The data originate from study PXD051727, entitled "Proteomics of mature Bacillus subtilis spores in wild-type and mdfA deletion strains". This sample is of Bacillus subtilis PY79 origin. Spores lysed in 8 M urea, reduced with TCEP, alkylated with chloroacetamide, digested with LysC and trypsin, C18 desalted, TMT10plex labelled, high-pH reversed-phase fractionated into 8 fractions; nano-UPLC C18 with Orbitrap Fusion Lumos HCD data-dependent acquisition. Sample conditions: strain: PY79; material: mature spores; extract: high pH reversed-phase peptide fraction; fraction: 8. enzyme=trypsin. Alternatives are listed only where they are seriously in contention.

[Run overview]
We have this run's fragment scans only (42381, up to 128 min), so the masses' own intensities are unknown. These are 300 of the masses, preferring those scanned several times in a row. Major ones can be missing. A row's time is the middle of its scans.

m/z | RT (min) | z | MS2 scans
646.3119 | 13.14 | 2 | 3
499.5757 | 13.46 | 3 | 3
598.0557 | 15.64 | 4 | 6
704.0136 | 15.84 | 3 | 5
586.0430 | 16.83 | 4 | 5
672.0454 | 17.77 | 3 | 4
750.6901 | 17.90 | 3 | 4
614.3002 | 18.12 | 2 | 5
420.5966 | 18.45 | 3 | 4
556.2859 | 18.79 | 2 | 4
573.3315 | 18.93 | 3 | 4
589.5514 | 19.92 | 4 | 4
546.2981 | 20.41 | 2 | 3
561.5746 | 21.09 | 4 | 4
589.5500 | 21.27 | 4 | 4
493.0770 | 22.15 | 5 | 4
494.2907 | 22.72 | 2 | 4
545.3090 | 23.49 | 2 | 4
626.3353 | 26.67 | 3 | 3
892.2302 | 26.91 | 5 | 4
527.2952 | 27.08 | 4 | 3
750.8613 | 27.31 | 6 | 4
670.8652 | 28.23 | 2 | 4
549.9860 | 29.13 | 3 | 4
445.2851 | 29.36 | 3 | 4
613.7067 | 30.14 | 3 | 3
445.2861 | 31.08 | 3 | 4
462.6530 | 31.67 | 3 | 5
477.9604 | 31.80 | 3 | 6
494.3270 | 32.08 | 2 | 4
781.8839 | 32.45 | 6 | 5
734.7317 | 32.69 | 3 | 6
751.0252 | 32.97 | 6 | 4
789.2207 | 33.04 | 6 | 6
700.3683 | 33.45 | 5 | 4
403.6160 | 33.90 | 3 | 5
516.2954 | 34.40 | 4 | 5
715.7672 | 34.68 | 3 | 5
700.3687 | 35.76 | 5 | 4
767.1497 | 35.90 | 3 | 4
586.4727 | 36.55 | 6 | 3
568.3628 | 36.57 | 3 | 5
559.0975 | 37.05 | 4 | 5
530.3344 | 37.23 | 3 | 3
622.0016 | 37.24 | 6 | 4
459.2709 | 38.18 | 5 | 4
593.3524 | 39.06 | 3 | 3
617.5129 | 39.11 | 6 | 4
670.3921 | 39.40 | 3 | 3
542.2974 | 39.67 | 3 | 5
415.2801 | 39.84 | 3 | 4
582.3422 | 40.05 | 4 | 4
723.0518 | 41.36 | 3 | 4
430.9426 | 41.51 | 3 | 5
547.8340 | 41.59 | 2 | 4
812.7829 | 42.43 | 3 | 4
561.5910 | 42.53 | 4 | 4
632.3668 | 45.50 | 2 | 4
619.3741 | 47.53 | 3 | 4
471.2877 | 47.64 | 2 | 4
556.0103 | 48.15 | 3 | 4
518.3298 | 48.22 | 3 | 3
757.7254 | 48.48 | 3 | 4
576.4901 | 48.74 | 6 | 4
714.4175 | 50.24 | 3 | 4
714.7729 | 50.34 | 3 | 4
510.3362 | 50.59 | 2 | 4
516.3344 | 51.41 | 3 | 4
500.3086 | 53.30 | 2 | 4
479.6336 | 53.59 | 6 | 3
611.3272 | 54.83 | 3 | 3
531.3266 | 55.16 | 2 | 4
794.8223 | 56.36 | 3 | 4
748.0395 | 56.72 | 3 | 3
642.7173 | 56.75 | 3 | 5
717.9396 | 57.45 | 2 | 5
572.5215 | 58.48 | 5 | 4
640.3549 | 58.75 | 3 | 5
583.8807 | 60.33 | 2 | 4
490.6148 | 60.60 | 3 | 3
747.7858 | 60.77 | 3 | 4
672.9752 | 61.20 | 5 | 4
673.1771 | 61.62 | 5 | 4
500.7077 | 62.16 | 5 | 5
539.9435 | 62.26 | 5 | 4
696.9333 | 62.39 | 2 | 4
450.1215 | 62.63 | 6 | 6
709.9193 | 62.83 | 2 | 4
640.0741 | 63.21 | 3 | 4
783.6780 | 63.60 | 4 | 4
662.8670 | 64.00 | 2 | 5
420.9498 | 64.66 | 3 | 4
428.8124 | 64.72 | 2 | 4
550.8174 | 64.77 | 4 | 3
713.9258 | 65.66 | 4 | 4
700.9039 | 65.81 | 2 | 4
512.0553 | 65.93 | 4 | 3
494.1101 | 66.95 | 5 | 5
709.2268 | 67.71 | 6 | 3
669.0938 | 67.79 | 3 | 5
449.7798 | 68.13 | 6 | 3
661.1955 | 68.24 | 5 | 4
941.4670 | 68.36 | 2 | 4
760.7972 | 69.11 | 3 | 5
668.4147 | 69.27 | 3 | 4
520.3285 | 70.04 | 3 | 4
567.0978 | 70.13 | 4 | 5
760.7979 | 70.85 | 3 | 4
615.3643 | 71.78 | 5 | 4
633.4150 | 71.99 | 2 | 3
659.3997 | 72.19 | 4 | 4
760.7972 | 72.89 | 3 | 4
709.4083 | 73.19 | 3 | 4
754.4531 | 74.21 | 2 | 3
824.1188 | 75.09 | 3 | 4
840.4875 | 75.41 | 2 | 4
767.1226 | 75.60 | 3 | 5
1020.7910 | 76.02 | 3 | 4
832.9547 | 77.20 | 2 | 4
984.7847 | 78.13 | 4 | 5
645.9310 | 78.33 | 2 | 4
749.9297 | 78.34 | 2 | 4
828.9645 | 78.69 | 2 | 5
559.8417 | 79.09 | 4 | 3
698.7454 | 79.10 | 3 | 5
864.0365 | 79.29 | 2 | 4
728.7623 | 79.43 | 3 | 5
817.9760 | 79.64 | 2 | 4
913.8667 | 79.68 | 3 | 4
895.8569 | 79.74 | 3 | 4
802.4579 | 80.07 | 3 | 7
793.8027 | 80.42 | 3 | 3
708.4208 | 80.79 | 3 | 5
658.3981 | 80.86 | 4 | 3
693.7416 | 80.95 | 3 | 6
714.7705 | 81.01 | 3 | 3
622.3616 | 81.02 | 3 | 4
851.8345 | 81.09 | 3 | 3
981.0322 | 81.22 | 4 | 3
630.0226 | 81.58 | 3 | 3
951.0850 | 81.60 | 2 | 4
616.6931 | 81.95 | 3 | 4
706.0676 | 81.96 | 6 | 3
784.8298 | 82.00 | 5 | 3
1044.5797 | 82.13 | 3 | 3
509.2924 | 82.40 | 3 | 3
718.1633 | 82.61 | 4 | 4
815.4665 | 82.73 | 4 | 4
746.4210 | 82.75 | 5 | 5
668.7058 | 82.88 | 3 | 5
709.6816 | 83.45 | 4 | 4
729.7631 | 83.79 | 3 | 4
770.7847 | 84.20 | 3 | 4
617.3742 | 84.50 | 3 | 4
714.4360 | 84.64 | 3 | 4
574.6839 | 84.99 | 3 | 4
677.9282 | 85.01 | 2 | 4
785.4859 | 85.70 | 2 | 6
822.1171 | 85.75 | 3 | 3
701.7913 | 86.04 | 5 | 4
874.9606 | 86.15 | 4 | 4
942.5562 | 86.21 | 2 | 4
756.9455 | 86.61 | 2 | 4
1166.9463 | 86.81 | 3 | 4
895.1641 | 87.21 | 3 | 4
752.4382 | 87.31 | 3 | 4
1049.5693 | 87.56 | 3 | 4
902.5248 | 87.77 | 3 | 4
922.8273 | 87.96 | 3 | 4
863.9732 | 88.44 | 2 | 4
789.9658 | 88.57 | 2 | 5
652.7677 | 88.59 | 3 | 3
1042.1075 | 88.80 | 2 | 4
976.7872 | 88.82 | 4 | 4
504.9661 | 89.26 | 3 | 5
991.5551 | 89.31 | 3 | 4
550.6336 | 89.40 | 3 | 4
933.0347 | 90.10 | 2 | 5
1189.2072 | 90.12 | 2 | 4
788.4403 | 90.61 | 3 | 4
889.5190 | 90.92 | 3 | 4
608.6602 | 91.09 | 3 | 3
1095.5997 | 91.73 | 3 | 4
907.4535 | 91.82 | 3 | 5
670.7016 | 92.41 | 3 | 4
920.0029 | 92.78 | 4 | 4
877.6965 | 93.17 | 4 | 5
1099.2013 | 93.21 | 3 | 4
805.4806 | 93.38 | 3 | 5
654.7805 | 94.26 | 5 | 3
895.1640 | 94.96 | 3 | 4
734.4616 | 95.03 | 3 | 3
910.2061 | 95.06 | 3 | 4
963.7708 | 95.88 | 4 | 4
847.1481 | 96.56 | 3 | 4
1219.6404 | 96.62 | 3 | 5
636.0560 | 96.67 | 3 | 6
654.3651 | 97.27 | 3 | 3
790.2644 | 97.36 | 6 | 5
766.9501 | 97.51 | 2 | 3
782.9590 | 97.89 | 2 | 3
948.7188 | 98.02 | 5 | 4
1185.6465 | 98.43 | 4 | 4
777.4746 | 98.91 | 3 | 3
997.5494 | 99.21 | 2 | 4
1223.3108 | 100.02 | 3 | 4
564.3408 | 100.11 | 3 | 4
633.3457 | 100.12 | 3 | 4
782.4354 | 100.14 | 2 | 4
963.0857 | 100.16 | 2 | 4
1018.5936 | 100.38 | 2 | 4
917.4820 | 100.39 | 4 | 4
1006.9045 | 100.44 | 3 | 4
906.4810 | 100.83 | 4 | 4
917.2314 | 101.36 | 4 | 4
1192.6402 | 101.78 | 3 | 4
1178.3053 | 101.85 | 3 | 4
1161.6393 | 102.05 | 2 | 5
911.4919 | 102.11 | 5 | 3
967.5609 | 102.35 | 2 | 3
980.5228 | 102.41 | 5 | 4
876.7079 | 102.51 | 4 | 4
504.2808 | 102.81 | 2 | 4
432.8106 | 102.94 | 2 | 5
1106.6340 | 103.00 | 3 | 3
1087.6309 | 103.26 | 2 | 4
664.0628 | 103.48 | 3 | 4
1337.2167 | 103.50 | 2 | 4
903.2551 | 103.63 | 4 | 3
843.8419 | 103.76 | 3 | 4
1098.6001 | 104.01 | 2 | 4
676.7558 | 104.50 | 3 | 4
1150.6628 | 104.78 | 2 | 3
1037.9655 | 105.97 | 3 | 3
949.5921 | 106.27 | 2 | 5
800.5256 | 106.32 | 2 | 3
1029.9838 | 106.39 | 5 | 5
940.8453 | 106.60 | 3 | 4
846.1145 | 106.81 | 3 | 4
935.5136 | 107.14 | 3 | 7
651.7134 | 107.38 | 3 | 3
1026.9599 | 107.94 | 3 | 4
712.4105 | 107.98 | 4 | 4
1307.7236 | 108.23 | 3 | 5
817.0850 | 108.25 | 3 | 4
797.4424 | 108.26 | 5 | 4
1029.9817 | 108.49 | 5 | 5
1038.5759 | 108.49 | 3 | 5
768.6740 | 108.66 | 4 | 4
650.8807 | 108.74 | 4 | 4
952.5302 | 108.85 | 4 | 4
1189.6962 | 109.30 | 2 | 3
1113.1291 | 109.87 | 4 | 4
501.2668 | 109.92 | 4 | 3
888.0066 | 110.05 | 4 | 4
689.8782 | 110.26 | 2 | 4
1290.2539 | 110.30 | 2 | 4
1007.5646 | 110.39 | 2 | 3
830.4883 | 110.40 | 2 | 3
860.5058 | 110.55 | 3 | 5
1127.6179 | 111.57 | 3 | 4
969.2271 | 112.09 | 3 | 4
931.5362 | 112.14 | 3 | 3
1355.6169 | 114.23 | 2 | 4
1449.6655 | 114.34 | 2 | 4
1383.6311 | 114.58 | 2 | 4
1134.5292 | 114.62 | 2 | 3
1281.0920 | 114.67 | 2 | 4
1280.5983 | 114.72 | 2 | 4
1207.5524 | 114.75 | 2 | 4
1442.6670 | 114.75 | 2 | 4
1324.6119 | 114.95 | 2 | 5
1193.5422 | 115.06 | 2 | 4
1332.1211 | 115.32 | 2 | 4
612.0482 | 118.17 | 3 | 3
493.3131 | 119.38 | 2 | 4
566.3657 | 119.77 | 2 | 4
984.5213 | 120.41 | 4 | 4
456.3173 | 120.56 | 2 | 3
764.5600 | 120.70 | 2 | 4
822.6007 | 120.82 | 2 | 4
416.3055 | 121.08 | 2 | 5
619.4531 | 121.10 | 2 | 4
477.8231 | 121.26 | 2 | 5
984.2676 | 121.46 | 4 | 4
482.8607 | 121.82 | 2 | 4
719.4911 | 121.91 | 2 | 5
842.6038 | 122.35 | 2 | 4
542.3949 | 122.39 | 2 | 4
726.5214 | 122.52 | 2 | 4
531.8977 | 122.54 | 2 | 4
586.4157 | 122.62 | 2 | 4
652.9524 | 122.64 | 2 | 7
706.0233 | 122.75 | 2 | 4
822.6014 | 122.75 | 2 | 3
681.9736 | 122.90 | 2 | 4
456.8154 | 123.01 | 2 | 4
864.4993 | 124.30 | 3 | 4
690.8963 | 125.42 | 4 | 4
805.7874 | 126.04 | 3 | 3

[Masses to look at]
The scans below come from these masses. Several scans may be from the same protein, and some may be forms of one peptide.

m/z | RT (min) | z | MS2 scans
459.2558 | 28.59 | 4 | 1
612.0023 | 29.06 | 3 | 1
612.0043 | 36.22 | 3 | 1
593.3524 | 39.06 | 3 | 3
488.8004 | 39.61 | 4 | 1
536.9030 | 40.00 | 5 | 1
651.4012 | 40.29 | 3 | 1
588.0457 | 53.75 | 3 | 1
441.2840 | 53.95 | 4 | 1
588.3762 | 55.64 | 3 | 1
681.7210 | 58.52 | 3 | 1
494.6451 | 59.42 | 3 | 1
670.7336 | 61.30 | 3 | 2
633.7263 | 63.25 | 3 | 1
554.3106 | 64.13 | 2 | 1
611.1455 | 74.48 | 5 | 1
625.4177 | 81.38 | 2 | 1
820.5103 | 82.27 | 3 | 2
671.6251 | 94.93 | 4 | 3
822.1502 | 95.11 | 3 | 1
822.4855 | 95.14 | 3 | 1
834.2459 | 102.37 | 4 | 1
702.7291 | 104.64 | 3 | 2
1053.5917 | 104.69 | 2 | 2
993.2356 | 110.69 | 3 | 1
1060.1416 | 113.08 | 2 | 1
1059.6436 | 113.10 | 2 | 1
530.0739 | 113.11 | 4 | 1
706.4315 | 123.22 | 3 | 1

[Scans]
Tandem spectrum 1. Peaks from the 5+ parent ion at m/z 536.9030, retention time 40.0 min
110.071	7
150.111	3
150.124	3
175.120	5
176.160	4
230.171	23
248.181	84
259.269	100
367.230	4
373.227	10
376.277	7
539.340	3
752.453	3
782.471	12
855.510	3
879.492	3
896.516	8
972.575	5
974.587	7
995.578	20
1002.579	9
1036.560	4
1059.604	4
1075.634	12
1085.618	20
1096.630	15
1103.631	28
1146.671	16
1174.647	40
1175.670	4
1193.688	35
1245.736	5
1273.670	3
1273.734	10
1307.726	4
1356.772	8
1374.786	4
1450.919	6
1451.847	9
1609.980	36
Fragment annotation: no ion series assigned
Assignment: no confident match

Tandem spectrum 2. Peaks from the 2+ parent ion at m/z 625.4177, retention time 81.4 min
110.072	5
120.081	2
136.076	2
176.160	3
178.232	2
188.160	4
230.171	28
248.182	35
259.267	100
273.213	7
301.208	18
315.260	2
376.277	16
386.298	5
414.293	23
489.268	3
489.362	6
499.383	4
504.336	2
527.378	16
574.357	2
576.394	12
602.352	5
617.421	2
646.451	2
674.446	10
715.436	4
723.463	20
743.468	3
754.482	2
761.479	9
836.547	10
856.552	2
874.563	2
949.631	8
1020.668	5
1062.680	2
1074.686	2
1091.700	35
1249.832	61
Fragment annotation:
| m/z | ion |
|---|---|
| 376.277 | y1 |
| 489.362 | y2 |
| 576.394 | y3 |
| 723.463 | y4 |
| 836.547 | y5 |
| 949.631 | y6 |
| 301.208 | b1 |
| 414.293 | b2 |
| 527.378 | b3 |
| 674.446 | b4 |
| 761.479 | b5 |
| 874.563 | b6 |
| 743.468 | b5-18 |
| 856.552 | b6-18 |
| 273.213 | a1 |
| 386.298 | a2 |
| 499.383 | a3 |
| 646.451 | a4 |
| 1249.832 | p |
| 120.081 | Imm-F |
| 230.171 | cleaved tag |
Assignment: [+229.1629]-ALIFSLK[+229.1629] (99%)
From: UPF0754 membrane protein YheB (yheB, O07543)

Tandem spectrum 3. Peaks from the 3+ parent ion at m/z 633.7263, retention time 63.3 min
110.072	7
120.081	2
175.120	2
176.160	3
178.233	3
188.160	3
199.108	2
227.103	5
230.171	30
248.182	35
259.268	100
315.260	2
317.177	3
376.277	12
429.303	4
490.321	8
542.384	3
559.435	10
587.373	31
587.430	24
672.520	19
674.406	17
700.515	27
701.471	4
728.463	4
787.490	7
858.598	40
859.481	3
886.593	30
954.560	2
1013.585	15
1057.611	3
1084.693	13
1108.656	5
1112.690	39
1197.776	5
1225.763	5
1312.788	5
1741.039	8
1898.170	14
Fragment annotation:
| m/z | ion |
|---|---|
| 376.277 | y1 |
| 490.321 | y2 |
| 587.373 | y3 |
| 674.406 | y4 |
| 787.490 | y5 |
| 1013.585 | y7 |
| 587.430 | b1 |
| 700.515 | b2 |
| 886.593 | b3 |
| 1112.690 | b5 |
| 559.435 | a1 |
| 672.520 | a2 |
| 858.598 | a3 |
| 1084.693 | a5 |
| 199.108 | internal PE-28 |
| 227.103 | internal PE |
| 230.171 | cleaved tag |
Assignment: [+229.1629]-K[+229.1629]LWPEISPNK[+229.1629] (99%)
From: Phosphatidate cytidylyltransferase (cdsA, O31752)

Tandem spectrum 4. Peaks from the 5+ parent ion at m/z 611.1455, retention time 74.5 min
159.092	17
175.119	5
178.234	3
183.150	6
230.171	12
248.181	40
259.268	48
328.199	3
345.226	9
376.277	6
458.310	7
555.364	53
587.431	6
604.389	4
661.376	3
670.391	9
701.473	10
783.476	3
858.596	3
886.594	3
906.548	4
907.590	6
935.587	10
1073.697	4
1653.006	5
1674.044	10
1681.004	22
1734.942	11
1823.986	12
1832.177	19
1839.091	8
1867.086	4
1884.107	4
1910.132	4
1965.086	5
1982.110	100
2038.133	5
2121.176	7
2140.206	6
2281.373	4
Fragment annotation:
| m/z | ion |
|---|---|
| 175.119 | y1 |
| 345.226 | y3 |
| 458.310 | y4 |
| 555.364 | y5 |
| 670.391 | y6 |
| 783.476 | y7 |
| 1681.004 | b11 |
| 1867.086 | b12 |
| 1982.110 | b13 |
| 661.376 | b13^3 |
| 328.199 | y3-17 |
| 1965.086 | b13-17 |
| 159.092 | Imm-W |
| 230.171 | cleaved tag |
Assignment: TK[+229.1629]K[+229.1629]NPHLTTSNWDWTIDPIGLR (90%)
From: Aryl-phospho-beta-D-glucosidase BglC (bglC, P42403)

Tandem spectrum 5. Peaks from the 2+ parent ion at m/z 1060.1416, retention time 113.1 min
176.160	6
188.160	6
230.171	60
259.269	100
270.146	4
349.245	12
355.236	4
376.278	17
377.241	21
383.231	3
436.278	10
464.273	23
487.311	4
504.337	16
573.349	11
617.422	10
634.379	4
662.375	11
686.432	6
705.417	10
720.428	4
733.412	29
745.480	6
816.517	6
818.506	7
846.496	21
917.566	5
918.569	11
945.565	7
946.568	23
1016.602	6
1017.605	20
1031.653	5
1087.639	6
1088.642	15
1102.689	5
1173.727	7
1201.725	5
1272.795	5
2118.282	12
Fragment annotation:
| m/z | ion |
|---|---|
| 376.278 | y1 |
| 504.337 | y2 |
| 617.422 | y3 |
| 745.480 | y4 |
| 816.517 | y5 |
| 917.566 | y6 |
| 377.241 | b1 |
| 464.273 | b2 |
| 662.375 | b4 |
| 733.412 | b5 |
| 846.496 | b6 |
| 945.565 | b7 |
| 1016.602 | b8 |
| 1087.639 | b9 |
| 487.311 | y2-17 |
| 818.506 | y14-18^2 |
| 349.245 | a1 |
| 436.278 | a2 |
| 634.379 | a4 |
| 705.417 | a5 |
| 270.146 | internal PTA |
| 355.236 | internal AIVA |
| 383.231 | internal PTAI |
| 230.171 | cleaved tag |
| 918.569 | y6 iso1 |
| 946.568 | b7 iso1 |
| 1017.605 | b8 iso1 |
| 1088.642 | b9 iso1 |
Assignment: [+229.1629]-FSPTAIVAAITAQIQK[+229.1629] as its M+2 isotope (99%)
From: Endoribonuclease EndoA (ndoA, P96622)

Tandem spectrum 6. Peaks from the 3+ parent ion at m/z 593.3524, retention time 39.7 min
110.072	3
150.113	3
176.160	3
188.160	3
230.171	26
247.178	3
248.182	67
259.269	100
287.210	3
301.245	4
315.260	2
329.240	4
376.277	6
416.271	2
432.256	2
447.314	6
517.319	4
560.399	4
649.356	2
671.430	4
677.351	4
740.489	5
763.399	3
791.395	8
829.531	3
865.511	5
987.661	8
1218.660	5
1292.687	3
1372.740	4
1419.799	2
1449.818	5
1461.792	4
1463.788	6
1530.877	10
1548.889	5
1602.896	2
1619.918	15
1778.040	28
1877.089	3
Fragment annotation:
| m/z | ion |
|---|---|
| 517.319 | y5 |
| 1419.799 | b9 |
| 1778.040 | p |
| 230.171 | cleaved tag |
Assignment: [+229.1629]-TIK[+229.1629]NC[+57.0215]SVTGLAR (60%) or [+229.1629]-SNSSIARMK[+229.1629]GLR (5%)
More than one sequence is compatible with the scan.
From: 2-isopropylmalate synthase (leuA, P94565), if the peptide is right

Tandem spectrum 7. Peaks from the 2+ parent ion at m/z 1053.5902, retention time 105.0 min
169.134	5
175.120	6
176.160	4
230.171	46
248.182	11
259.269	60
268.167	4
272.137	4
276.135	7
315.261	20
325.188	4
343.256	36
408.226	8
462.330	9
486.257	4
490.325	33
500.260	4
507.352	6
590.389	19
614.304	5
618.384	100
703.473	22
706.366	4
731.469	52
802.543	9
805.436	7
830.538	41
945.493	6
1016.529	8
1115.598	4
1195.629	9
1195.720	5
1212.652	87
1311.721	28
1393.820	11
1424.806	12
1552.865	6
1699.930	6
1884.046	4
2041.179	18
Fragment annotation:
| m/z | ion |
|---|---|
| 175.120 | y1 |
| 706.366 | y7 |
| 805.436 | y8 |
| 343.256 | b1 |
| 490.325 | b2 |
| 618.384 | b3 |
| 731.469 | b4 |
| 830.538 | b5 |
| 272.137 | y2-17 |
| 945.493 | y10-64 |
| 1016.529 | y11-64 |
| 1115.598 | y12-64 |
| 1212.652 | y13-64 |
| 1311.721 | y14-64 |
| 1424.806 | y15-64 |
| 1552.865 | y16-64 |
| 1699.930 | y17-64 |
| 315.261 | a1 |
| 462.330 | a2 |
| 590.389 | a3 |
| 703.473 | a4 |
| 802.543 | a5 |
| 268.167 | internal PVA |
| 276.135 | internal FQ |
| 325.188 | internal PVAG |
| 230.171 | cleaved tag |
Assignment: [+229.1629]-LFQIVPVAGM[+15.9949]VFGAAANR (90%)
From: Uncharacterized protein YdbA (ydbA, P96596)

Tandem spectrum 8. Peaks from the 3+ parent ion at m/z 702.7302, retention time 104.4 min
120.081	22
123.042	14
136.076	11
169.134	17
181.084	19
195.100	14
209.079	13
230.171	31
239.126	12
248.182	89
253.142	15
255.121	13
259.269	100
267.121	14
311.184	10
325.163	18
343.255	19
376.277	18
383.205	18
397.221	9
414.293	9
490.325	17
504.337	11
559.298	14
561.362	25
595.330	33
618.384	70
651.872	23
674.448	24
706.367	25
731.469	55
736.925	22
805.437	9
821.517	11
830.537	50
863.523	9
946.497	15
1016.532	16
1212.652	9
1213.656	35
The same neutral mass as scan 7, in a different charge state. Recurring here: that scan's b1, b2, b3, b4, b5, y7 and y8.
Fragment annotation:
| m/z | ion |
|---|---|
| 559.298 | y6 |
| 706.367 | y7 |
| 805.437 | y8 |
| 343.255 | b1 |
| 490.325 | b2 |
| 618.384 | b3 |
| 731.469 | b4 |
| 830.537 | b5 |
| 1016.532 | y11-64 |
| 1212.652 | y13-64 |
| 120.081 | Imm-F |
| 230.171 | cleaved tag |
Assignment: [+229.1629]-LFQIVPVAGM[+15.9949]VFGAAANR (90%)
From: Uncharacterized protein YdbA (ydbA, P96596)

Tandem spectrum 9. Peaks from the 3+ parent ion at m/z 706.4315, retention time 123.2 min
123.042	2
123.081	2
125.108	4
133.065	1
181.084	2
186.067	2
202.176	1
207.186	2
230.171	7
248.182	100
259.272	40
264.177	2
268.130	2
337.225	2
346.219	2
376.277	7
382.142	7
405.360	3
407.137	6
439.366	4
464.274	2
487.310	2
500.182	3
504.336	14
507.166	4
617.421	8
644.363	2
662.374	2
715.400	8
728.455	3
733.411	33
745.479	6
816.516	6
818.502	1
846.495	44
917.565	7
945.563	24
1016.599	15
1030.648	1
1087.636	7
Fragment annotation:
| m/z | ion |
|---|---|
| 376.277 | y1 |
| 504.336 | y2 |
| 617.421 | y3 |
| 745.479 | y4 |
| 816.516 | y5 |
| 917.565 | y6 |
| 1030.648 | y7 |
| 728.455 | y12^2 |
| 464.274 | b2 |
| 662.374 | b4 |
| 733.411 | b5 |
| 846.495 | b6 |
| 945.563 | b7 |
| 1016.599 | b8 |
| 1087.636 | b9 |
| 487.310 | y2-17 |
| 818.502 | y14-18^2 |
| 644.363 | b4-18 |
| 715.400 | b5-18 |
| 230.171 | cleaved tag |
Assignment: [+229.1629]-FSPTAIVAAITAQIQK[+229.1629] (99%)
From: Endoribonuclease EndoA (ndoA, P96622)

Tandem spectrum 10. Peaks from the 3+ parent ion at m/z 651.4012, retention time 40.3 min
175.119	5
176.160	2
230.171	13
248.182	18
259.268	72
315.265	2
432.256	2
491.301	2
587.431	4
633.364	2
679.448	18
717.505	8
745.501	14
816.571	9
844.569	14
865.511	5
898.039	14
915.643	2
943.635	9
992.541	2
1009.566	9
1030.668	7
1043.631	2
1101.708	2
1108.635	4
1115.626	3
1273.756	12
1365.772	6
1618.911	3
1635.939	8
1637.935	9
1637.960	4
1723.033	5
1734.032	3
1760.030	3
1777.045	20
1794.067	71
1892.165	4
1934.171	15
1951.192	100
Fragment annotation:
| m/z | ion |
|---|---|
| 175.119 | y1 |
| 679.448 | y3 |
| 1009.566 | y7 |
| 1108.635 | y8 |
| 1365.772 | y11 |
| 587.431 | b1 |
| 745.501 | b3 |
| 844.569 | b4 |
| 943.635 | b5 |
| 1030.668 | b6 |
| 1101.708 | b7 |
| 1273.756 | b9 |
| 992.541 | y7-17 |
| 717.505 | a3 |
| 816.571 | a4 |
| 915.643 | a5 |
| 230.171 | cleaved tag |
Assignment: [+229.1629]-K[+229.1629]SAVVSAGDFK[+229.1629]R (99%)
From: Large ribosomal subunit protein bL35 (rpmI, P55874)

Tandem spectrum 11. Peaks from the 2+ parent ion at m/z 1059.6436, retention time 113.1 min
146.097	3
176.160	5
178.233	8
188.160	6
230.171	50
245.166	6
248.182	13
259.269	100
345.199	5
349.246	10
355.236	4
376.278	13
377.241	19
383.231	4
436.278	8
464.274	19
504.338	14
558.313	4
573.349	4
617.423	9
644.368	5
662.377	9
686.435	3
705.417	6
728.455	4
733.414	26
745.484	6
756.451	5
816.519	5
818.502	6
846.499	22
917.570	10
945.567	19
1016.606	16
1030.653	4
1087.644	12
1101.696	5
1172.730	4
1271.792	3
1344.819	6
Fragment annotation:
| m/z | ion |
|---|---|
| 376.278 | y1 |
| 504.338 | y2 |
| 617.423 | y3 |
| 745.484 | y4 |
| 816.519 | y5 |
| 917.570 | y6 |
| 1030.653 | y7 |
| 1101.696 | y8 |
| 1172.730 | y9 |
| 1271.792 | y10 |
| 377.241 | b1 |
| 464.274 | b2 |
| 662.377 | b4 |
| 733.414 | b5 |
| 846.499 | b6 |
| 945.567 | b7 |
| 1016.606 | b8 |
| 1087.644 | b9 |
| 818.502 | y14-18^2 |
| 644.368 | b4-18 |
| 349.246 | a1 |
| 436.278 | a2 |
| 705.417 | a5 |
| 355.236 | internal AIVA |
| 383.231 | internal PTAI |
| 230.171 | cleaved tag |
Assignment: [+229.1629]-FSPTAIVAAITAQIQK[+229.1629] as its M+1 isotope (99%)
From: Endoribonuclease EndoA (ndoA, P96622)

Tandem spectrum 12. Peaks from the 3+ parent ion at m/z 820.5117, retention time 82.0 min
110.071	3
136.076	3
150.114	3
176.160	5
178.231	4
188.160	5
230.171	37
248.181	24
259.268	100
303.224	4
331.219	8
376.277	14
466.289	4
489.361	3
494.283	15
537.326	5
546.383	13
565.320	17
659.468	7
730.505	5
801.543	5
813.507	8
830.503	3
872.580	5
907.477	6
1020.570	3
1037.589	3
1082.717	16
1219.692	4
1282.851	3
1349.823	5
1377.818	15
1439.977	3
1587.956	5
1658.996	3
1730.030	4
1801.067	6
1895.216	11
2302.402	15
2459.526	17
Fragment annotation:
| m/z | ion |
|---|---|
| 376.277 | y1 |
| 489.361 | y2 |
| 546.383 | y3 |
| 659.468 | y4 |
| 730.505 | y5 |
| 801.543 | y6 |
| 872.580 | y7 |
| 1082.717 | y9 |
| 1439.977 | y10 |
| 1895.216 | y15 |
| 331.219 | b1 |
| 494.283 | b2 |
| 565.320 | b3 |
| 907.477 | b7 |
| 1377.818 | b9 |
| 1587.956 | b11 |
| 1658.996 | b12 |
| 1730.030 | b13 |
| 1801.067 | b14 |
| 303.224 | a1 |
| 466.289 | a2 |
| 537.326 | a3 |
| 1349.823 | a9 |
| 2459.526 | p |
| 813.507 | internal PGSTIK[+229.1629] |
| 136.076 | Imm-Y |
| 230.171 | cleaved tag |
Assignment: [+229.1629]-TYAPGSTIK[+229.1629]PIAAAIGIK[+229.1629] (99%)
From: Penicillin-binding protein 3 (pbpC, P42971)

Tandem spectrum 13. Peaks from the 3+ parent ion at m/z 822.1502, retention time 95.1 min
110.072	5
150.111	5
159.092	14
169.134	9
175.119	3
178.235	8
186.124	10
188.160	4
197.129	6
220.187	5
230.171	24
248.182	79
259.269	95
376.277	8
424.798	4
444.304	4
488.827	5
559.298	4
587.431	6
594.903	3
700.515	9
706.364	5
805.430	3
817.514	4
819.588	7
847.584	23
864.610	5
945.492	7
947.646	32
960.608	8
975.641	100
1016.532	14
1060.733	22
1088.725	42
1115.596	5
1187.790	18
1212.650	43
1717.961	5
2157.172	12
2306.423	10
Fragment annotation:
| m/z | ion |
|---|---|
| 175.119 | y1 |
| 559.298 | y6 |
| 706.364 | y7 |
| 805.430 | y8 |
| 587.431 | b1 |
| 700.515 | b2 |
| 847.584 | b3 |
| 975.641 | b4 |
| 1088.725 | b5 |
| 1187.790 | b6 |
| 945.492 | y10-64 |
| 1016.532 | y11-64 |
| 1115.596 | y12-64 |
| 1212.650 | y13-64 |
| 819.588 | a3 |
| 947.646 | a4 |
| 1060.733 | a5 |
| 230.171 | cleaved tag |
Assignment: [+229.1629]-K[+229.1629]LFQIVPVAGM[+15.9949]VFGAAANR as its M+1 isotope (98%)
From: Uncharacterized protein YdbA (ydbA, P96596)

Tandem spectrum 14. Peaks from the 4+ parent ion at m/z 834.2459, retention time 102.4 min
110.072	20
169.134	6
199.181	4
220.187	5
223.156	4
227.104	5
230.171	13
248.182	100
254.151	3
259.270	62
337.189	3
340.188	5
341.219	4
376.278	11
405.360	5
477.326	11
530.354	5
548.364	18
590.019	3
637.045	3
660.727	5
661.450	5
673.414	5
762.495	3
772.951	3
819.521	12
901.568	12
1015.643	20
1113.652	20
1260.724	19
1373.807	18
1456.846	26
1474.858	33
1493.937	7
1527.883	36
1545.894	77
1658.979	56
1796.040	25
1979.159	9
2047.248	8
Fragment annotation:
| m/z | ion |
|---|---|
| 376.278 | y1 |
| 477.326 | y2 |
| 548.364 | y3 |
| 661.450 | y4 |
| 762.495 | y5 |
| 819.521 | y6 |
| 1015.643 | y8 |
| 901.568 | b3 |
| 1113.652 | b5 |
| 1260.724 | b6 |
| 1373.807 | b7 |
| 1474.858 | b8 |
| 1545.894 | b9 |
| 1658.979 | b10 |
| 1796.040 | b11 |
| 637.045 | b12^3 |
| 660.727 | b13^3 |
| 530.354 | y3-18 |
| 1456.846 | b8-18 |
| 1527.883 | b9-18 |
| 227.104 | internal PE |
| 254.151 | internal PVG |
| 340.188 | internal PEL |
| 110.072 | Imm-H |
| 230.171 | cleaved tag |
Assignment: [+229.1629]-K[+229.1629]WQPDFITALHIAPELPVGTIATK[+229.1629] (99%)
From: N-acetyldiaminopimelate deacetylase (ykuR, O34916)

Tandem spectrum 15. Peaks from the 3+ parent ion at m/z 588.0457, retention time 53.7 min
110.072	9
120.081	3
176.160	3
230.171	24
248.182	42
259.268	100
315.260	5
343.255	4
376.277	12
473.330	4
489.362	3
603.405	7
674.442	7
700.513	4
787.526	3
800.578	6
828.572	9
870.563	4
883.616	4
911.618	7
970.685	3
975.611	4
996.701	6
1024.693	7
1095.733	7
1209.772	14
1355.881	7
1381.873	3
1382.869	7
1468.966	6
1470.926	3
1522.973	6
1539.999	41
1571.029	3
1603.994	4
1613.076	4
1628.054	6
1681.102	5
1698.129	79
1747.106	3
Fragment annotation:
| m/z | ion |
|---|---|
| 376.277 | y1 |
| 489.362 | y2 |
| 603.405 | y3 |
| 674.442 | y4 |
| 787.526 | y5 |
| 343.255 | b1 |
| 700.513 | b2 |
| 828.572 | b3 |
| 975.611 | b4 |
| 870.563 | y6-64 |
| 1355.881 | y8-64 |
| 1024.693 | b5-64 |
| 1095.733 | b6-64 |
| 1209.772 | b7-64 |
| 315.260 | a1 |
| 800.578 | a3 |
| 230.171 | cleaved tag |
Assignment: [+229.1629]-IK[+229.1629]QM[+15.9949]LANIK[+229.1629] (90%)
From: Large ribosomal subunit protein bL35 (rpmI, P55874)

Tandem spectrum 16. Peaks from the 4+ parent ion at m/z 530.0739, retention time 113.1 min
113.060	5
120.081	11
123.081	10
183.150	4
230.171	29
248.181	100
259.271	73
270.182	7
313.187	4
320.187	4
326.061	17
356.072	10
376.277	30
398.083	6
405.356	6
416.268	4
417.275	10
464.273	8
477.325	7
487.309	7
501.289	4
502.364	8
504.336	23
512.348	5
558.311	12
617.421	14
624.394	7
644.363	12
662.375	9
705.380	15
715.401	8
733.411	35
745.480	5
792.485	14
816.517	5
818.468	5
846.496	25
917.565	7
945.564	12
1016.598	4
Same neutral mass as scan 9, at another charge, but 10 min earlier. Recurring here: that scan's b7, b8, y1, y2, y3, y4, y5 and y6.
Fragment annotation:
| m/z | ion |
|---|---|
| 376.277 | y1 |
| 504.336 | y2 |
| 617.421 | y3 |
| 745.480 | y4 |
| 816.517 | y5 |
| 917.565 | y6 |
| 464.273 | b2 |
| 662.375 | b4 |
| 733.411 | b5 |
| 846.496 | b6 |
| 945.564 | b7 |
| 1016.598 | b8 |
| 487.309 | y2-17 |
| 644.363 | b4-18 |
| 715.401 | b5-18 |
| 313.187 | internal AQI |
| 120.081 | Imm-F |
| 230.171 | cleaved tag |
Assignment: [+229.1629]-FSPTAIVAAITAQIQK[+229.1629] (99%)
From: Endoribonuclease EndoA (ndoA, P96622)

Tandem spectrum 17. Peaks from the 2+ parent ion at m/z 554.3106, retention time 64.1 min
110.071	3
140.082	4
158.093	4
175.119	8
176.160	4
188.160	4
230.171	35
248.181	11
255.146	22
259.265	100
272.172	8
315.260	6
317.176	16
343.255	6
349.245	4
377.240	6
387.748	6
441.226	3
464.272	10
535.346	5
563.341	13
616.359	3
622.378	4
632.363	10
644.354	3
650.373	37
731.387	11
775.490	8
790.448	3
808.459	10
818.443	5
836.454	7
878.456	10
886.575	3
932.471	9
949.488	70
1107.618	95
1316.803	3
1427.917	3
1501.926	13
Fragment annotation:
| m/z | ion |
|---|---|
| 175.119 | y1 |
| 272.172 | y2 |
| 644.354 | y5 |
| 731.387 | y6 |
| 377.240 | b1 |
| 464.272 | b2 |
| 563.341 | b3 |
| 650.373 | b4 |
| 836.454 | b5 |
| 158.093 | y1-17 |
| 255.146 | y2-17 |
| 441.226 | y3-17 |
| 632.363 | b4-18 |
| 818.443 | b5-18 |
| 349.245 | a1 |
| 535.346 | a3 |
| 622.378 | a4 |
| 808.459 | a5 |
| 1107.618 | p |
| 230.171 | cleaved tag |
Assignment: [+229.1629]-FSVSWPR (99%)
From: Aryl-phospho-beta-D-glucosidase BglC (bglC, P42403)

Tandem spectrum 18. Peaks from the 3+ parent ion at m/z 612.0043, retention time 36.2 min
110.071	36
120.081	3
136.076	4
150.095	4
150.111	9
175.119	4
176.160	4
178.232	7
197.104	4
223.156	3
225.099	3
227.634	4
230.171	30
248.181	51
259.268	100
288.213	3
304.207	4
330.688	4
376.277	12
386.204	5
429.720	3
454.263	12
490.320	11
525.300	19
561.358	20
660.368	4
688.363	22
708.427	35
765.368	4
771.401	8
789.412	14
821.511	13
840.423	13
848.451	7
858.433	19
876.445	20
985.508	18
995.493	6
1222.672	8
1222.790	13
Fragment annotation:
| m/z | ion |
|---|---|
| 376.277 | y1 |
| 490.320 | y2 |
| 561.358 | y3 |
| 708.427 | y4 |
| 821.511 | y5 |
| 454.263 | b2 |
| 227.634 | b2^2 |
| 525.300 | b3 |
| 688.363 | b4 |
| 789.412 | b5 |
| 876.445 | b6 |
| 771.401 | b5-18 |
| 386.204 | b5-18^2 |
| 858.433 | b6-18 |
| 429.720 | b6-18^2 |
| 995.493 | b7-18 |
| 660.368 | a4 |
| 848.451 | a6 |
| 197.104 | internal SH-28 |
| 225.099 | internal SH |
| 110.071 | Imm-H |
| 120.081 | Imm-F |
| 136.076 | Imm-Y |
| 230.171 | cleaved tag |
Assignment: [+229.1629]-SHAYTSHLFANK[+229.1629] (99%)
From: Large ribosomal subunit protein bL35 (rpmI, P55874)

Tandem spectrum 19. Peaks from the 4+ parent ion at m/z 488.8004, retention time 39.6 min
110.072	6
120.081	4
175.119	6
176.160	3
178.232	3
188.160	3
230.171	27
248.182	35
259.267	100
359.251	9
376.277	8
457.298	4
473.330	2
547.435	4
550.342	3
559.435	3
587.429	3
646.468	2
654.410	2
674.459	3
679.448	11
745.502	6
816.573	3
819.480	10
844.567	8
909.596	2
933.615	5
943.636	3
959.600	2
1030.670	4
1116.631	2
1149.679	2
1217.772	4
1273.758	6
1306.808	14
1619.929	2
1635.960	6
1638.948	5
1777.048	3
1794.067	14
The same neutral mass as scan 10, at another charge. Recurring here: scan 10's b1, b3, b4, b5, b6, b9, y1 and y3.
Fragment annotation:
| m/z | ion |
|---|---|
| 175.119 | y1 |
| 679.448 | y3 |
| 587.429 | b1 |
| 674.459 | b2 |
| 745.502 | b3 |
| 844.567 | b4 |
| 943.636 | b5 |
| 1030.670 | b6 |
| 1273.758 | b9 |
| 559.435 | a1 |
| 646.468 | a2 |
| 816.573 | a4 |
| 120.081 | Imm-F |
| 230.171 | cleaved tag |
Assignment: [+229.1629]-K[+229.1629]SAVVSAGDFK[+229.1629]R (99%)
From: Large ribosomal subunit protein bL35 (rpmI, P55874)

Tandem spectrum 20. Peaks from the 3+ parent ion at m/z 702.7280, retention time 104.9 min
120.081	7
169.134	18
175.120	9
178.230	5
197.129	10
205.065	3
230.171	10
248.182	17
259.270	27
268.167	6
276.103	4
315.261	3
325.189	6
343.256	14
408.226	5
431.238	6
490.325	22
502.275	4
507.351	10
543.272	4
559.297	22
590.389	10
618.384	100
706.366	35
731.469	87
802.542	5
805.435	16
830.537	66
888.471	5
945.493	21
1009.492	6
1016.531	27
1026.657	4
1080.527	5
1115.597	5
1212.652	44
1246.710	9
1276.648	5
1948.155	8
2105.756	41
The same neutral mass as scan 7, at another charge and at about the same time. Shared peaks include scan 7's b1, b2, b3, b4, b5, y1, y7 and y8.
Fragment annotation:
| m/z | ion |
|---|---|
| 175.120 | y1 |
| 431.238 | y4 |
| 502.275 | y5 |
| 559.297 | y6 |
| 706.366 | y7 |
| 805.435 | y8 |
| 1009.492 | y10 |
| 1080.527 | y11 |
| 1276.648 | y13 |
| 343.256 | b1 |
| 490.325 | b2 |
| 618.384 | b3 |
| 731.469 | b4 |
| 830.537 | b5 |
| 1026.657 | b7 |
| 888.471 | y9-64 |
| 945.493 | y10-64 |
| 1016.531 | y11-64 |
| 1115.597 | y12-64 |
| 1212.652 | y13-64 |
| 315.261 | a1 |
| 590.389 | a3 |
| 802.542 | a5 |
| 169.134 | internal VP-28 |
| 197.129 | internal VP |
| 205.065 | internal GM[+15.9949] |
| 268.167 | internal PVA |
| 276.103 | internal AGM[+15.9949] |
| 325.189 | internal PVAG |
| 120.081 | Imm-F |
| 230.171 | cleaved tag |
Assignment: [+229.1629]-LFQIVPVAGM[+15.9949]VFGAAANR (99%)
From: Uncharacterized protein YdbA (ydbA, P96596)

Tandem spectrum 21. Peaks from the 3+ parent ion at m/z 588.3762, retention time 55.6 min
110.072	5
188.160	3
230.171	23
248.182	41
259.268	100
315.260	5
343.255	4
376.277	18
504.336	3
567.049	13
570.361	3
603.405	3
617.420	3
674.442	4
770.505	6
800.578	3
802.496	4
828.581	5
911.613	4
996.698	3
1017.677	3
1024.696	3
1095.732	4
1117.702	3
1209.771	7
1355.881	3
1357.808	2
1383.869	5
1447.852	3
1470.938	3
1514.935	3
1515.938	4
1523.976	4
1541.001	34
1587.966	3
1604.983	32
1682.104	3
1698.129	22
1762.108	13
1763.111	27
Fragment annotation:
| m/z | ion |
|---|---|
| 376.277 | y1 |
| 603.405 | y3 |
| 674.442 | y4 |
| 343.255 | b1 |
| 828.581 | b3 |
| 770.505 | y5-17 |
| 1355.881 | y8-64 |
| 911.613 | b4-64 |
| 1024.696 | b5-64 |
| 1095.732 | b6-64 |
| 1209.771 | b7-64 |
| 315.260 | a1 |
| 800.578 | a3 |
| 230.171 | cleaved tag |
Assignment: [+229.1629]-IK[+229.1629]QM[+15.9949]LANIK[+229.1629] as its M+1 isotope (65%)
From: Large ribosomal subunit protein bL35 (rpmI, P55874), if the peptide is right

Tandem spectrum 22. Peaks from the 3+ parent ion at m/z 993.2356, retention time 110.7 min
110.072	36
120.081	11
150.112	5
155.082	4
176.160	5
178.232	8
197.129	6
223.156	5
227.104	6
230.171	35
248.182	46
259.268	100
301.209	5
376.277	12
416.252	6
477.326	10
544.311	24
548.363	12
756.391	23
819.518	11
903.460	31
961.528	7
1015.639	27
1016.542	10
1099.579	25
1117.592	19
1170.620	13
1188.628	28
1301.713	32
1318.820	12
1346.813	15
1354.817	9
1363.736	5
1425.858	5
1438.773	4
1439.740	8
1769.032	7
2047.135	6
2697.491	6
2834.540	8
Fragment annotation:
| m/z | ion |
|---|---|
| 376.277 | y1 |
| 477.326 | y2 |
| 548.363 | y3 |
| 819.518 | y6 |
| 1015.639 | y8 |
| 1354.817 | y11 |
| 1425.858 | y12 |
| 416.252 | b1 |
| 544.311 | b2 |
| 756.391 | b4 |
| 903.460 | b5 |
| 1016.542 | b6 |
| 1117.592 | b7 |
| 1188.628 | b8 |
| 1301.713 | b9 |
| 1438.773 | b10 |
| 1099.579 | b7-18 |
| 1170.620 | b8-18 |
| 197.129 | internal PV |
| 227.104 | internal PE |
| 110.072 | Imm-H |
| 120.081 | Imm-F |
| 230.171 | cleaved tag |
Assignment: [+229.1629]-WQPDFITALHIAPELPVGTIATK[+229.1629] as its M+1 isotope (99%)
From: N-acetyldiaminopimelate deacetylase (ykuR, O34916)

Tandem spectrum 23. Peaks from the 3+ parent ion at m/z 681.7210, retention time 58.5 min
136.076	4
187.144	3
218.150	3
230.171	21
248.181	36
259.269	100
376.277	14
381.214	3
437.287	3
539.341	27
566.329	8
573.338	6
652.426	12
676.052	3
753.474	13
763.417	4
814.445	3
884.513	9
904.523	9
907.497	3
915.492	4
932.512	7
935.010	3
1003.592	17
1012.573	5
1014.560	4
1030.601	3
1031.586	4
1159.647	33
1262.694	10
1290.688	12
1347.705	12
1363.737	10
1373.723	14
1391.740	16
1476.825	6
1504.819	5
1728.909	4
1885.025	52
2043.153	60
Fragment annotation:
| m/z | ion |
|---|---|
| 376.277 | y1 |
| 539.341 | y2 |
| 652.426 | y3 |
| 753.474 | y4 |
| 884.513 | y5 |
| 1012.573 | y6 |
| 932.512 | b7 |
| 1031.586 | b8 |
| 1159.647 | b9 |
| 1290.688 | b10 |
| 1391.740 | b11 |
| 1504.819 | b12 |
| 573.338 | b3-17 |
| 814.445 | b6-17 |
| 915.492 | b7-17 |
| 1014.560 | b8-17 |
| 1373.723 | b11-18 |
| 904.523 | a7 |
| 1003.592 | a8 |
| 1262.694 | a10 |
| 1363.737 | a11 |
| 1476.825 | a12 |
| 676.052 | p-17^3 |
| 2043.153 | p |
| 136.076 | Imm-Y |
| 230.171 | cleaved tag |
Assignment: [+229.1629]-GFRPGSTVQMTIYK[+229.1629] (99%)
From: Uncharacterized protein YncM (yncM, O31803)

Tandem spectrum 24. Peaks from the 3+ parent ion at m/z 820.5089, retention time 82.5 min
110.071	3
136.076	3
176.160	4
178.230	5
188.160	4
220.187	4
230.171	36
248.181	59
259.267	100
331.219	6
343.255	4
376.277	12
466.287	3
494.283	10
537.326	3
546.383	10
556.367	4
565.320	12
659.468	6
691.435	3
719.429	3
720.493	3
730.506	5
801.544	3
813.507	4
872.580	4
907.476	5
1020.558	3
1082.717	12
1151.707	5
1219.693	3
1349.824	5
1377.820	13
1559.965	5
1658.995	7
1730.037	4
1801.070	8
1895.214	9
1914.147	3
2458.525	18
The same precursor as scan 12. Shared peaks include scan 12's y1, y3, y4, y5, y6, y7, y9 and y15.
Fragment annotation:
| m/z | ion |
|---|---|
| 376.277 | y1 |
| 546.383 | y3 |
| 659.468 | y4 |
| 730.506 | y5 |
| 801.544 | y6 |
| 872.580 | y7 |
| 1082.717 | y9 |
| 720.493 | y10^2 |
| 1895.214 | y15 |
| 331.219 | b1 |
| 494.283 | b2 |
| 565.320 | b3 |
| 907.476 | b7 |
| 1020.558 | b8 |
| 1377.820 | b9 |
| 1658.995 | b12 |
| 1730.037 | b13 |
| 1801.070 | b14 |
| 1914.147 | b15 |
| 466.287 | a2 |
| 537.326 | a3 |
| 1349.824 | a9 |
| 813.507 | internal PGSTIK[+229.1629] |
| 136.076 | Imm-Y |
| 230.171 | cleaved tag |
Assignment: [+229.1629]-TYAPGSTIK[+229.1629]PIAAAIGIK[+229.1629] (99%)
From: Penicillin-binding protein 3 (pbpC, P42971)

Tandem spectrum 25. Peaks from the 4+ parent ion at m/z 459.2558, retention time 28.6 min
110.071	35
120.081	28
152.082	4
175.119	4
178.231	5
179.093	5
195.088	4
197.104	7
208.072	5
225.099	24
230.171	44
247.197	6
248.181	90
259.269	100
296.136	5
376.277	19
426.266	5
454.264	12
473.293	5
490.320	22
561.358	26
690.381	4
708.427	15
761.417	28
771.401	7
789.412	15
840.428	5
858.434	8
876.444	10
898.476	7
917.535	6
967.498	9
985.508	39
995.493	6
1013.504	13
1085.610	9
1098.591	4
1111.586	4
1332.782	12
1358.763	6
The same neutral mass as scan 18, in a different charge state, but 8 min earlier. Recurring here: that scan's b2, b5, b6, y1, y2, y3 and y4.
Fragment annotation:
| m/z | ion |
|---|---|
| 376.277 | y1 |
| 490.320 | y2 |
| 561.358 | y3 |
| 708.427 | y4 |
| 454.264 | b2 |
| 789.412 | b5 |
| 876.444 | b6 |
| 1013.504 | b7 |
| 473.293 | y2-17 |
| 771.401 | b5-18 |
| 858.434 | b6-18 |
| 995.493 | b7-18 |
| 426.266 | a2 |
| 761.417 | a5 |
| 985.508 | a7 |
| 110.071 | Imm-H |
| 120.081 | Imm-F |
| 230.171 | cleaved tag |
Assignment: [+229.1629]-SHAYTSHLFANK[+229.1629] (99%)
From: Large ribosomal subunit protein bL35 (rpmI, P55874)

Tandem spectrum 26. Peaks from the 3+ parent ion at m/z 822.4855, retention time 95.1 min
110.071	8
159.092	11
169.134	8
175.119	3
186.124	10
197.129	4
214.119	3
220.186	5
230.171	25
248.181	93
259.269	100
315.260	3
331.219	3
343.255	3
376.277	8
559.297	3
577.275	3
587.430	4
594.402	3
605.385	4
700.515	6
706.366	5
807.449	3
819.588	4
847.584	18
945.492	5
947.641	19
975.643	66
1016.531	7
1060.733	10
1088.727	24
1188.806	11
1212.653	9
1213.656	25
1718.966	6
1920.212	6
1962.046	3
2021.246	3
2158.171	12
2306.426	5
Fragment annotation:
| m/z | ion |
|---|---|
| 175.119 | y1 |
| 559.297 | y6 |
| 706.366 | y7 |
| 587.430 | b1 |
| 700.515 | b2 |
| 847.584 | b3 |
| 975.643 | b4 |
| 1088.727 | b5 |
| 594.402 | b6^2 |
| 945.492 | y10-64 |
| 1016.531 | y11-64 |
| 1212.653 | y13-64 |
| 819.588 | a3 |
| 947.641 | a4 |
| 1060.733 | a5 |
| 214.119 | internal AAA |
| 230.171 | cleaved tag |
| 1213.656 | y13-64 iso1 |
Assignment: [+229.1629]-K[+229.1629]LFQIVPVAGM[+15.9949]VFGAAANR as its M+2 isotope (98%)
From: Uncharacterized protein YdbA (ydbA, P96596)

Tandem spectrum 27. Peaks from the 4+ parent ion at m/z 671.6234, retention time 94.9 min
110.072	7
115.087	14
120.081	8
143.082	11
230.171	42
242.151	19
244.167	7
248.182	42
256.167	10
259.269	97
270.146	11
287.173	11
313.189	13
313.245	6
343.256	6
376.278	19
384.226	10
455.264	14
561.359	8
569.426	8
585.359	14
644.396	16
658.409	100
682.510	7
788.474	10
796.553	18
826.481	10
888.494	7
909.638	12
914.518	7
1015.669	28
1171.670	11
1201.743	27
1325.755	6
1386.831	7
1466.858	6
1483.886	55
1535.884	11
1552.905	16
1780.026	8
Fragment annotation: no ion series assigned
Assignment: no confident match

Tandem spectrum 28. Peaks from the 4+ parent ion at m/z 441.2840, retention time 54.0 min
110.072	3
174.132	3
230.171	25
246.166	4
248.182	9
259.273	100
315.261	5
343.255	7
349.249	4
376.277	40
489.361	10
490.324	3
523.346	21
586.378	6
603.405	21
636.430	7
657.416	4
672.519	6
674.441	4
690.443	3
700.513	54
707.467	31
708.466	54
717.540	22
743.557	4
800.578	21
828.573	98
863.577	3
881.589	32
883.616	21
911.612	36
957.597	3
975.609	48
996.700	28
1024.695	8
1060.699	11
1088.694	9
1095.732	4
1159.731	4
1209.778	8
Same neutral mass as scan 15, at another charge and at about the same time. Recurring here: scan 15's b1, b2, b3, b4, y1, y2, y3 and y4.
Fragment annotation:
| m/z | ion |
|---|---|
| 376.277 | y1 |
| 489.361 | y2 |
| 603.405 | y3 |
| 674.441 | y4 |
| 343.255 | b1 |
| 700.513 | b2 |
| 828.573 | b3 |
| 975.609 | b4 |
| 1088.694 | b5 |
| 1159.731 | b6 |
| 586.378 | y3-17 |
| 657.416 | y4-17 |
| 911.612 | b4-64 |
| 957.597 | b4-18 |
| 1024.695 | b5-64 |
| 1095.732 | b6-64 |
| 1209.778 | b7-64 |
| 315.261 | a1 |
| 672.519 | a2 |
| 800.578 | a3 |
| 1060.699 | a5 |
| 230.171 | cleaved tag |
Assignment: [+229.1629]-IK[+229.1629]QM[+15.9949]LANIK[+229.1629] (99%)
From: Large ribosomal subunit protein bL35 (rpmI, P55874)

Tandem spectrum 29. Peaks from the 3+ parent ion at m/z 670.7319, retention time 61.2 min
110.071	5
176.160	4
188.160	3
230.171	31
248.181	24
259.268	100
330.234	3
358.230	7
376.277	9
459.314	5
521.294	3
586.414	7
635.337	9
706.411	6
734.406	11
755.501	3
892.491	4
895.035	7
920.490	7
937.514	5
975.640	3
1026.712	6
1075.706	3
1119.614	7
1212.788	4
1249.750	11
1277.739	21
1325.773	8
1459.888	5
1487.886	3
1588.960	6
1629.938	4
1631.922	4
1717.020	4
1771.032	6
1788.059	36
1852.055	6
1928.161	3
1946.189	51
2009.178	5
Fragment annotation:
| m/z | ion |
|---|---|
| 376.277 | y1 |
| 358.230 | b1 |
| 521.294 | b2 |
| 635.337 | b3 |
| 734.406 | b4 |
| 920.490 | b5 |
| 1277.739 | b6 |
| 1487.886 | b8 |
| 459.314 | y2-64 |
| 1026.712 | y5-64 |
| 1212.788 | y6-64 |
| 1588.960 | y9-64 |
| 330.234 | a1 |
| 706.411 | a4 |
| 892.491 | a5 |
| 1249.750 | a6 |
| 1459.888 | a8 |
| 230.171 | cleaved tag |
Assignment: [+229.1629]-QYNVWK[+229.1629]PLM[+15.9949]K[+229.1629] (99%)
From: Uncharacterized protein YncM (yncM, O31803)

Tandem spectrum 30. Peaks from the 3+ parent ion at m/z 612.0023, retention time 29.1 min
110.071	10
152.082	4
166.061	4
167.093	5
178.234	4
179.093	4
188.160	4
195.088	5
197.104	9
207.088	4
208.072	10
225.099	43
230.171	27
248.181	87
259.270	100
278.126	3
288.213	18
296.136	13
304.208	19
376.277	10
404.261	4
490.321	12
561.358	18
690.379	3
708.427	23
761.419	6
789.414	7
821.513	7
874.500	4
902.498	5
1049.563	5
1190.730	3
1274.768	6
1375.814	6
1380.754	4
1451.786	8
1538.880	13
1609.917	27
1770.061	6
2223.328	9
The same precursor as scan 18, but 7 min earlier. Shared peaks include scan 18's b5, y1, y2, y3, y4 and y5.
Fragment annotation:
| m/z | ion |
|---|---|
| 376.277 | y1 |
| 490.321 | y2 |
| 561.358 | y3 |
| 708.427 | y4 |
| 821.513 | y5 |
| 1380.754 | y10 |
| 789.414 | b5 |
| 761.419 | a5 |
| 110.071 | Imm-H |
| 230.171 | cleaved tag |
Assignment: [+229.1629]-SHAYTSHLFANK[+229.1629] (99%)
From: Large ribosomal subunit protein bL35 (rpmI, P55874)

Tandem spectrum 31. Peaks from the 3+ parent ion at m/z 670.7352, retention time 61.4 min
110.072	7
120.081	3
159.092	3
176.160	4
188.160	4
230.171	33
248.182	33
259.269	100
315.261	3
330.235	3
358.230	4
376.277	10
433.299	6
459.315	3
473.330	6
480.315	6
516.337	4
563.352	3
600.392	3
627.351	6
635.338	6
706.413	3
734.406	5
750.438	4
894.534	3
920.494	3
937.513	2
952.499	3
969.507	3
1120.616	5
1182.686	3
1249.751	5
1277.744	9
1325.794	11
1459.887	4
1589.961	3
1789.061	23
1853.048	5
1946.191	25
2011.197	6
Same precursor as scan 29 and at about the same time. Shared peaks include scan 29's b1, b3, b4, b5, b6 and y1.
Fragment annotation:
| m/z | ion |
|---|---|
| 376.277 | y1 |
| 358.230 | b1 |
| 635.338 | b3 |
| 734.406 | b4 |
| 920.494 | b5 |
| 1277.744 | b6 |
| 459.315 | y2-64 |
| 330.235 | a1 |
| 706.413 | a4 |
| 1249.751 | a6 |
| 159.092 | Imm-W |
| 230.171 | cleaved tag |
Assignment: [+229.1629]-QYNVWK[+229.1629]PLM[+15.9949]K[+229.1629] (90%)
From: Uncharacterized protein YncM (yncM, O31803)

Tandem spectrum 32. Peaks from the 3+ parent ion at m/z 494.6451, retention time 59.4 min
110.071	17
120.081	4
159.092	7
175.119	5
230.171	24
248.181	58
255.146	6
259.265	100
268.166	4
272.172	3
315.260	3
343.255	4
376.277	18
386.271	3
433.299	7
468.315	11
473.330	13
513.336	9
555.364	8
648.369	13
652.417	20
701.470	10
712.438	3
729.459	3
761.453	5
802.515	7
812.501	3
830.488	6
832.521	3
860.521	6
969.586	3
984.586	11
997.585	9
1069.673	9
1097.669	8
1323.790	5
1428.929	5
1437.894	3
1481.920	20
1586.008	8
Fragment annotation:
| m/z | ion |
|---|---|
| 175.119 | y1 |
| 272.172 | y2 |
| 555.364 | y5 |
| 652.417 | y6 |
| 997.585 | y9 |
| 386.271 | b1 |
| 729.459 | b4 |
| 984.586 | b7 |
| 1097.669 | b8 |
| 255.146 | y2-17 |
| 468.315 | b2-17 |
| 712.438 | b4-17 |
| 812.501 | b5-18 |
| 701.470 | a4 |
| 1069.673 | a8 |
| 1481.920 | p |
| 268.166 | internal PGL |
| 120.081 | Imm-F |
| 230.171 | cleaved tag |
Assignment: [+229.1629]-RVPFTPGLIPR (99%)
From: UPF0754 membrane protein YheB (yheB, O07543)

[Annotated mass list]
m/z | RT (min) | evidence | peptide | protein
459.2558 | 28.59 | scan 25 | [+229.1629]-SHAYTSHLFANK[+229.1629] | rpmI
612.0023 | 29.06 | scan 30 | [+229.1629]-SHAYTSHLFANK[+229.1629] | rpmI
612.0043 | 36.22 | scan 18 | [+229.1629]-SHAYTSHLFANK[+229.1629] | rpmI
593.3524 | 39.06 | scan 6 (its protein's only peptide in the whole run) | [+229.1629]-TIK[+229.1629]NC[+57.0215]SVTGLAR (uncertain) | leuA, if the peptide is right (rests on one peptide)
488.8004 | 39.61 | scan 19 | [+229.1629]-K[+229.1629]SAVVSAGDFK[+229.1629]R | rpmI
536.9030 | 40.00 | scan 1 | unknown | -
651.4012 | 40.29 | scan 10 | [+229.1629]-K[+229.1629]SAVVSAGDFK[+229.1629]R | rpmI
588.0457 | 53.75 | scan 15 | [+229.1629]-IK[+229.1629]QM[+15.9949]LANIK[+229.1629] | rpmI
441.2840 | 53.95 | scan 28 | [+229.1629]-IK[+229.1629]QM[+15.9949]LANIK[+229.1629] | rpmI
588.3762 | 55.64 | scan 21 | [+229.1629]-IK[+229.1629]QM[+15.9949]LANIK[+229.1629] as its M+1 isotope (uncertain) | rpmI, if the peptide is right
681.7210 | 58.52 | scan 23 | [+229.1629]-GFRPGSTVQMTIYK[+229.1629] | yncM
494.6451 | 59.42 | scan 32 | [+229.1629]-RVPFTPGLIPR | yheB
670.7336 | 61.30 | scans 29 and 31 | [+229.1629]-QYNVWK[+229.1629]PLM[+15.9949]K[+229.1629] | yncM
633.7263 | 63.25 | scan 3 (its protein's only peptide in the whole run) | [+229.1629]-K[+229.1629]LWPEISPNK[+229.1629] | cdsA (rests on one peptide)
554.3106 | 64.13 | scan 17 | [+229.1629]-FSVSWPR | bglC
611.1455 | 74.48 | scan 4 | TK[+229.1629]K[+229.1629]NPHLTTSNWDWTIDPIGLR | bglC
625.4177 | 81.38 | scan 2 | [+229.1629]-ALIFSLK[+229.1629] | yheB
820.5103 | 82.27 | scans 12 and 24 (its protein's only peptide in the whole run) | [+229.1629]-TYAPGSTIK[+229.1629]PIAAAIGIK[+229.1629] | pbpC (rests on one peptide)
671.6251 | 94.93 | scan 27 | unknown | -
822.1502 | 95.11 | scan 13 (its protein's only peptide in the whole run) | [+229.1629]-K[+229.1629]LFQIVPVAGM[+15.9949]VFGAAANR as its M+1 isotope | ydbA (rests on one peptide)
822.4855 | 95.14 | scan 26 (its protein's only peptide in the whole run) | [+229.1629]-K[+229.1629]LFQIVPVAGM[+15.9949]VFGAAANR as its M+2 isotope | ydbA (rests on one peptide)
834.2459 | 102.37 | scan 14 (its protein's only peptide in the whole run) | [+229.1629]-K[+229.1629]WQPDFITALHIAPELPVGTIATK[+229.1629] | ykuR (rests on one peptide)
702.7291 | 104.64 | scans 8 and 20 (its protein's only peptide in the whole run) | [+229.1629]-LFQIVPVAGM[+15.9949]VFGAAANR | ydbA (rests on one peptide)
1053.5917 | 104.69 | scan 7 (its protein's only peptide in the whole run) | [+229.1629]-LFQIVPVAGM[+15.9949]VFGAAANR | ydbA (rests on one peptide)
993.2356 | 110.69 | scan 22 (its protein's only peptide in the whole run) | [+229.1629]-WQPDFITALHIAPELPVGTIATK[+229.1629] as its M+1 isotope | ykuR (rests on one peptide)
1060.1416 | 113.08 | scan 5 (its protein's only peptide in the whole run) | [+229.1629]-FSPTAIVAAITAQIQK[+229.1629] as its M+2 isotope | ndoA (rests on one peptide)
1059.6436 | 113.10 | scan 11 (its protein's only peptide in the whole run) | [+229.1629]-FSPTAIVAAITAQIQK[+229.1629] as its M+1 isotope | ndoA (rests on one peptide)
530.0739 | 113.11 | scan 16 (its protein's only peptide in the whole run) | [+229.1629]-FSPTAIVAAITAQIQK[+229.1629] | ndoA (rests on one peptide)
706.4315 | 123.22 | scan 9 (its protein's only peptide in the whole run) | [+229.1629]-FSPTAIVAAITAQIQK[+229.1629] | ndoA (rests on one peptide)

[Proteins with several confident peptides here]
- Scans 2 and 32: 2 peptides of UPF0754 membrane protein YheB (yheB, O07543). These scans cover residues 42-52 and 261-267 of its 377 residues.
- Scans 4 and 17: 2 peptides of Aryl-phospho-beta-D-glucosidase BglC (bglC, P42403). These scans cover residues 81-87 and 339-360 of its 477 residues.
- Scans 7, 8, 13, 20 and 26: 2 peptides of Uncharacterized protein YdbA (ydbA, P96596). These scans cover residues 223-241 of its 272 residues.
- Scans 10, 15, 18, 19, 25, 28 and 30: 3 peptides of Large ribosomal subunit protein bL35 (rpmI, P55874). These scans cover residues 25-36 and 46-66 of its 66 residues. Scan 21 may belong here too.
- Scans 14 and 22: 2 peptides of N-acetyldiaminopimelate deacetylase (ykuR, O34916). These scans cover residues 144-167 of its 374 residues.
- Scans 23, 29 and 31: 2 peptides of Uncharacterized protein YncM (yncM, O31803). These scans cover residues 110-119 and 140-153 of its 250 residues.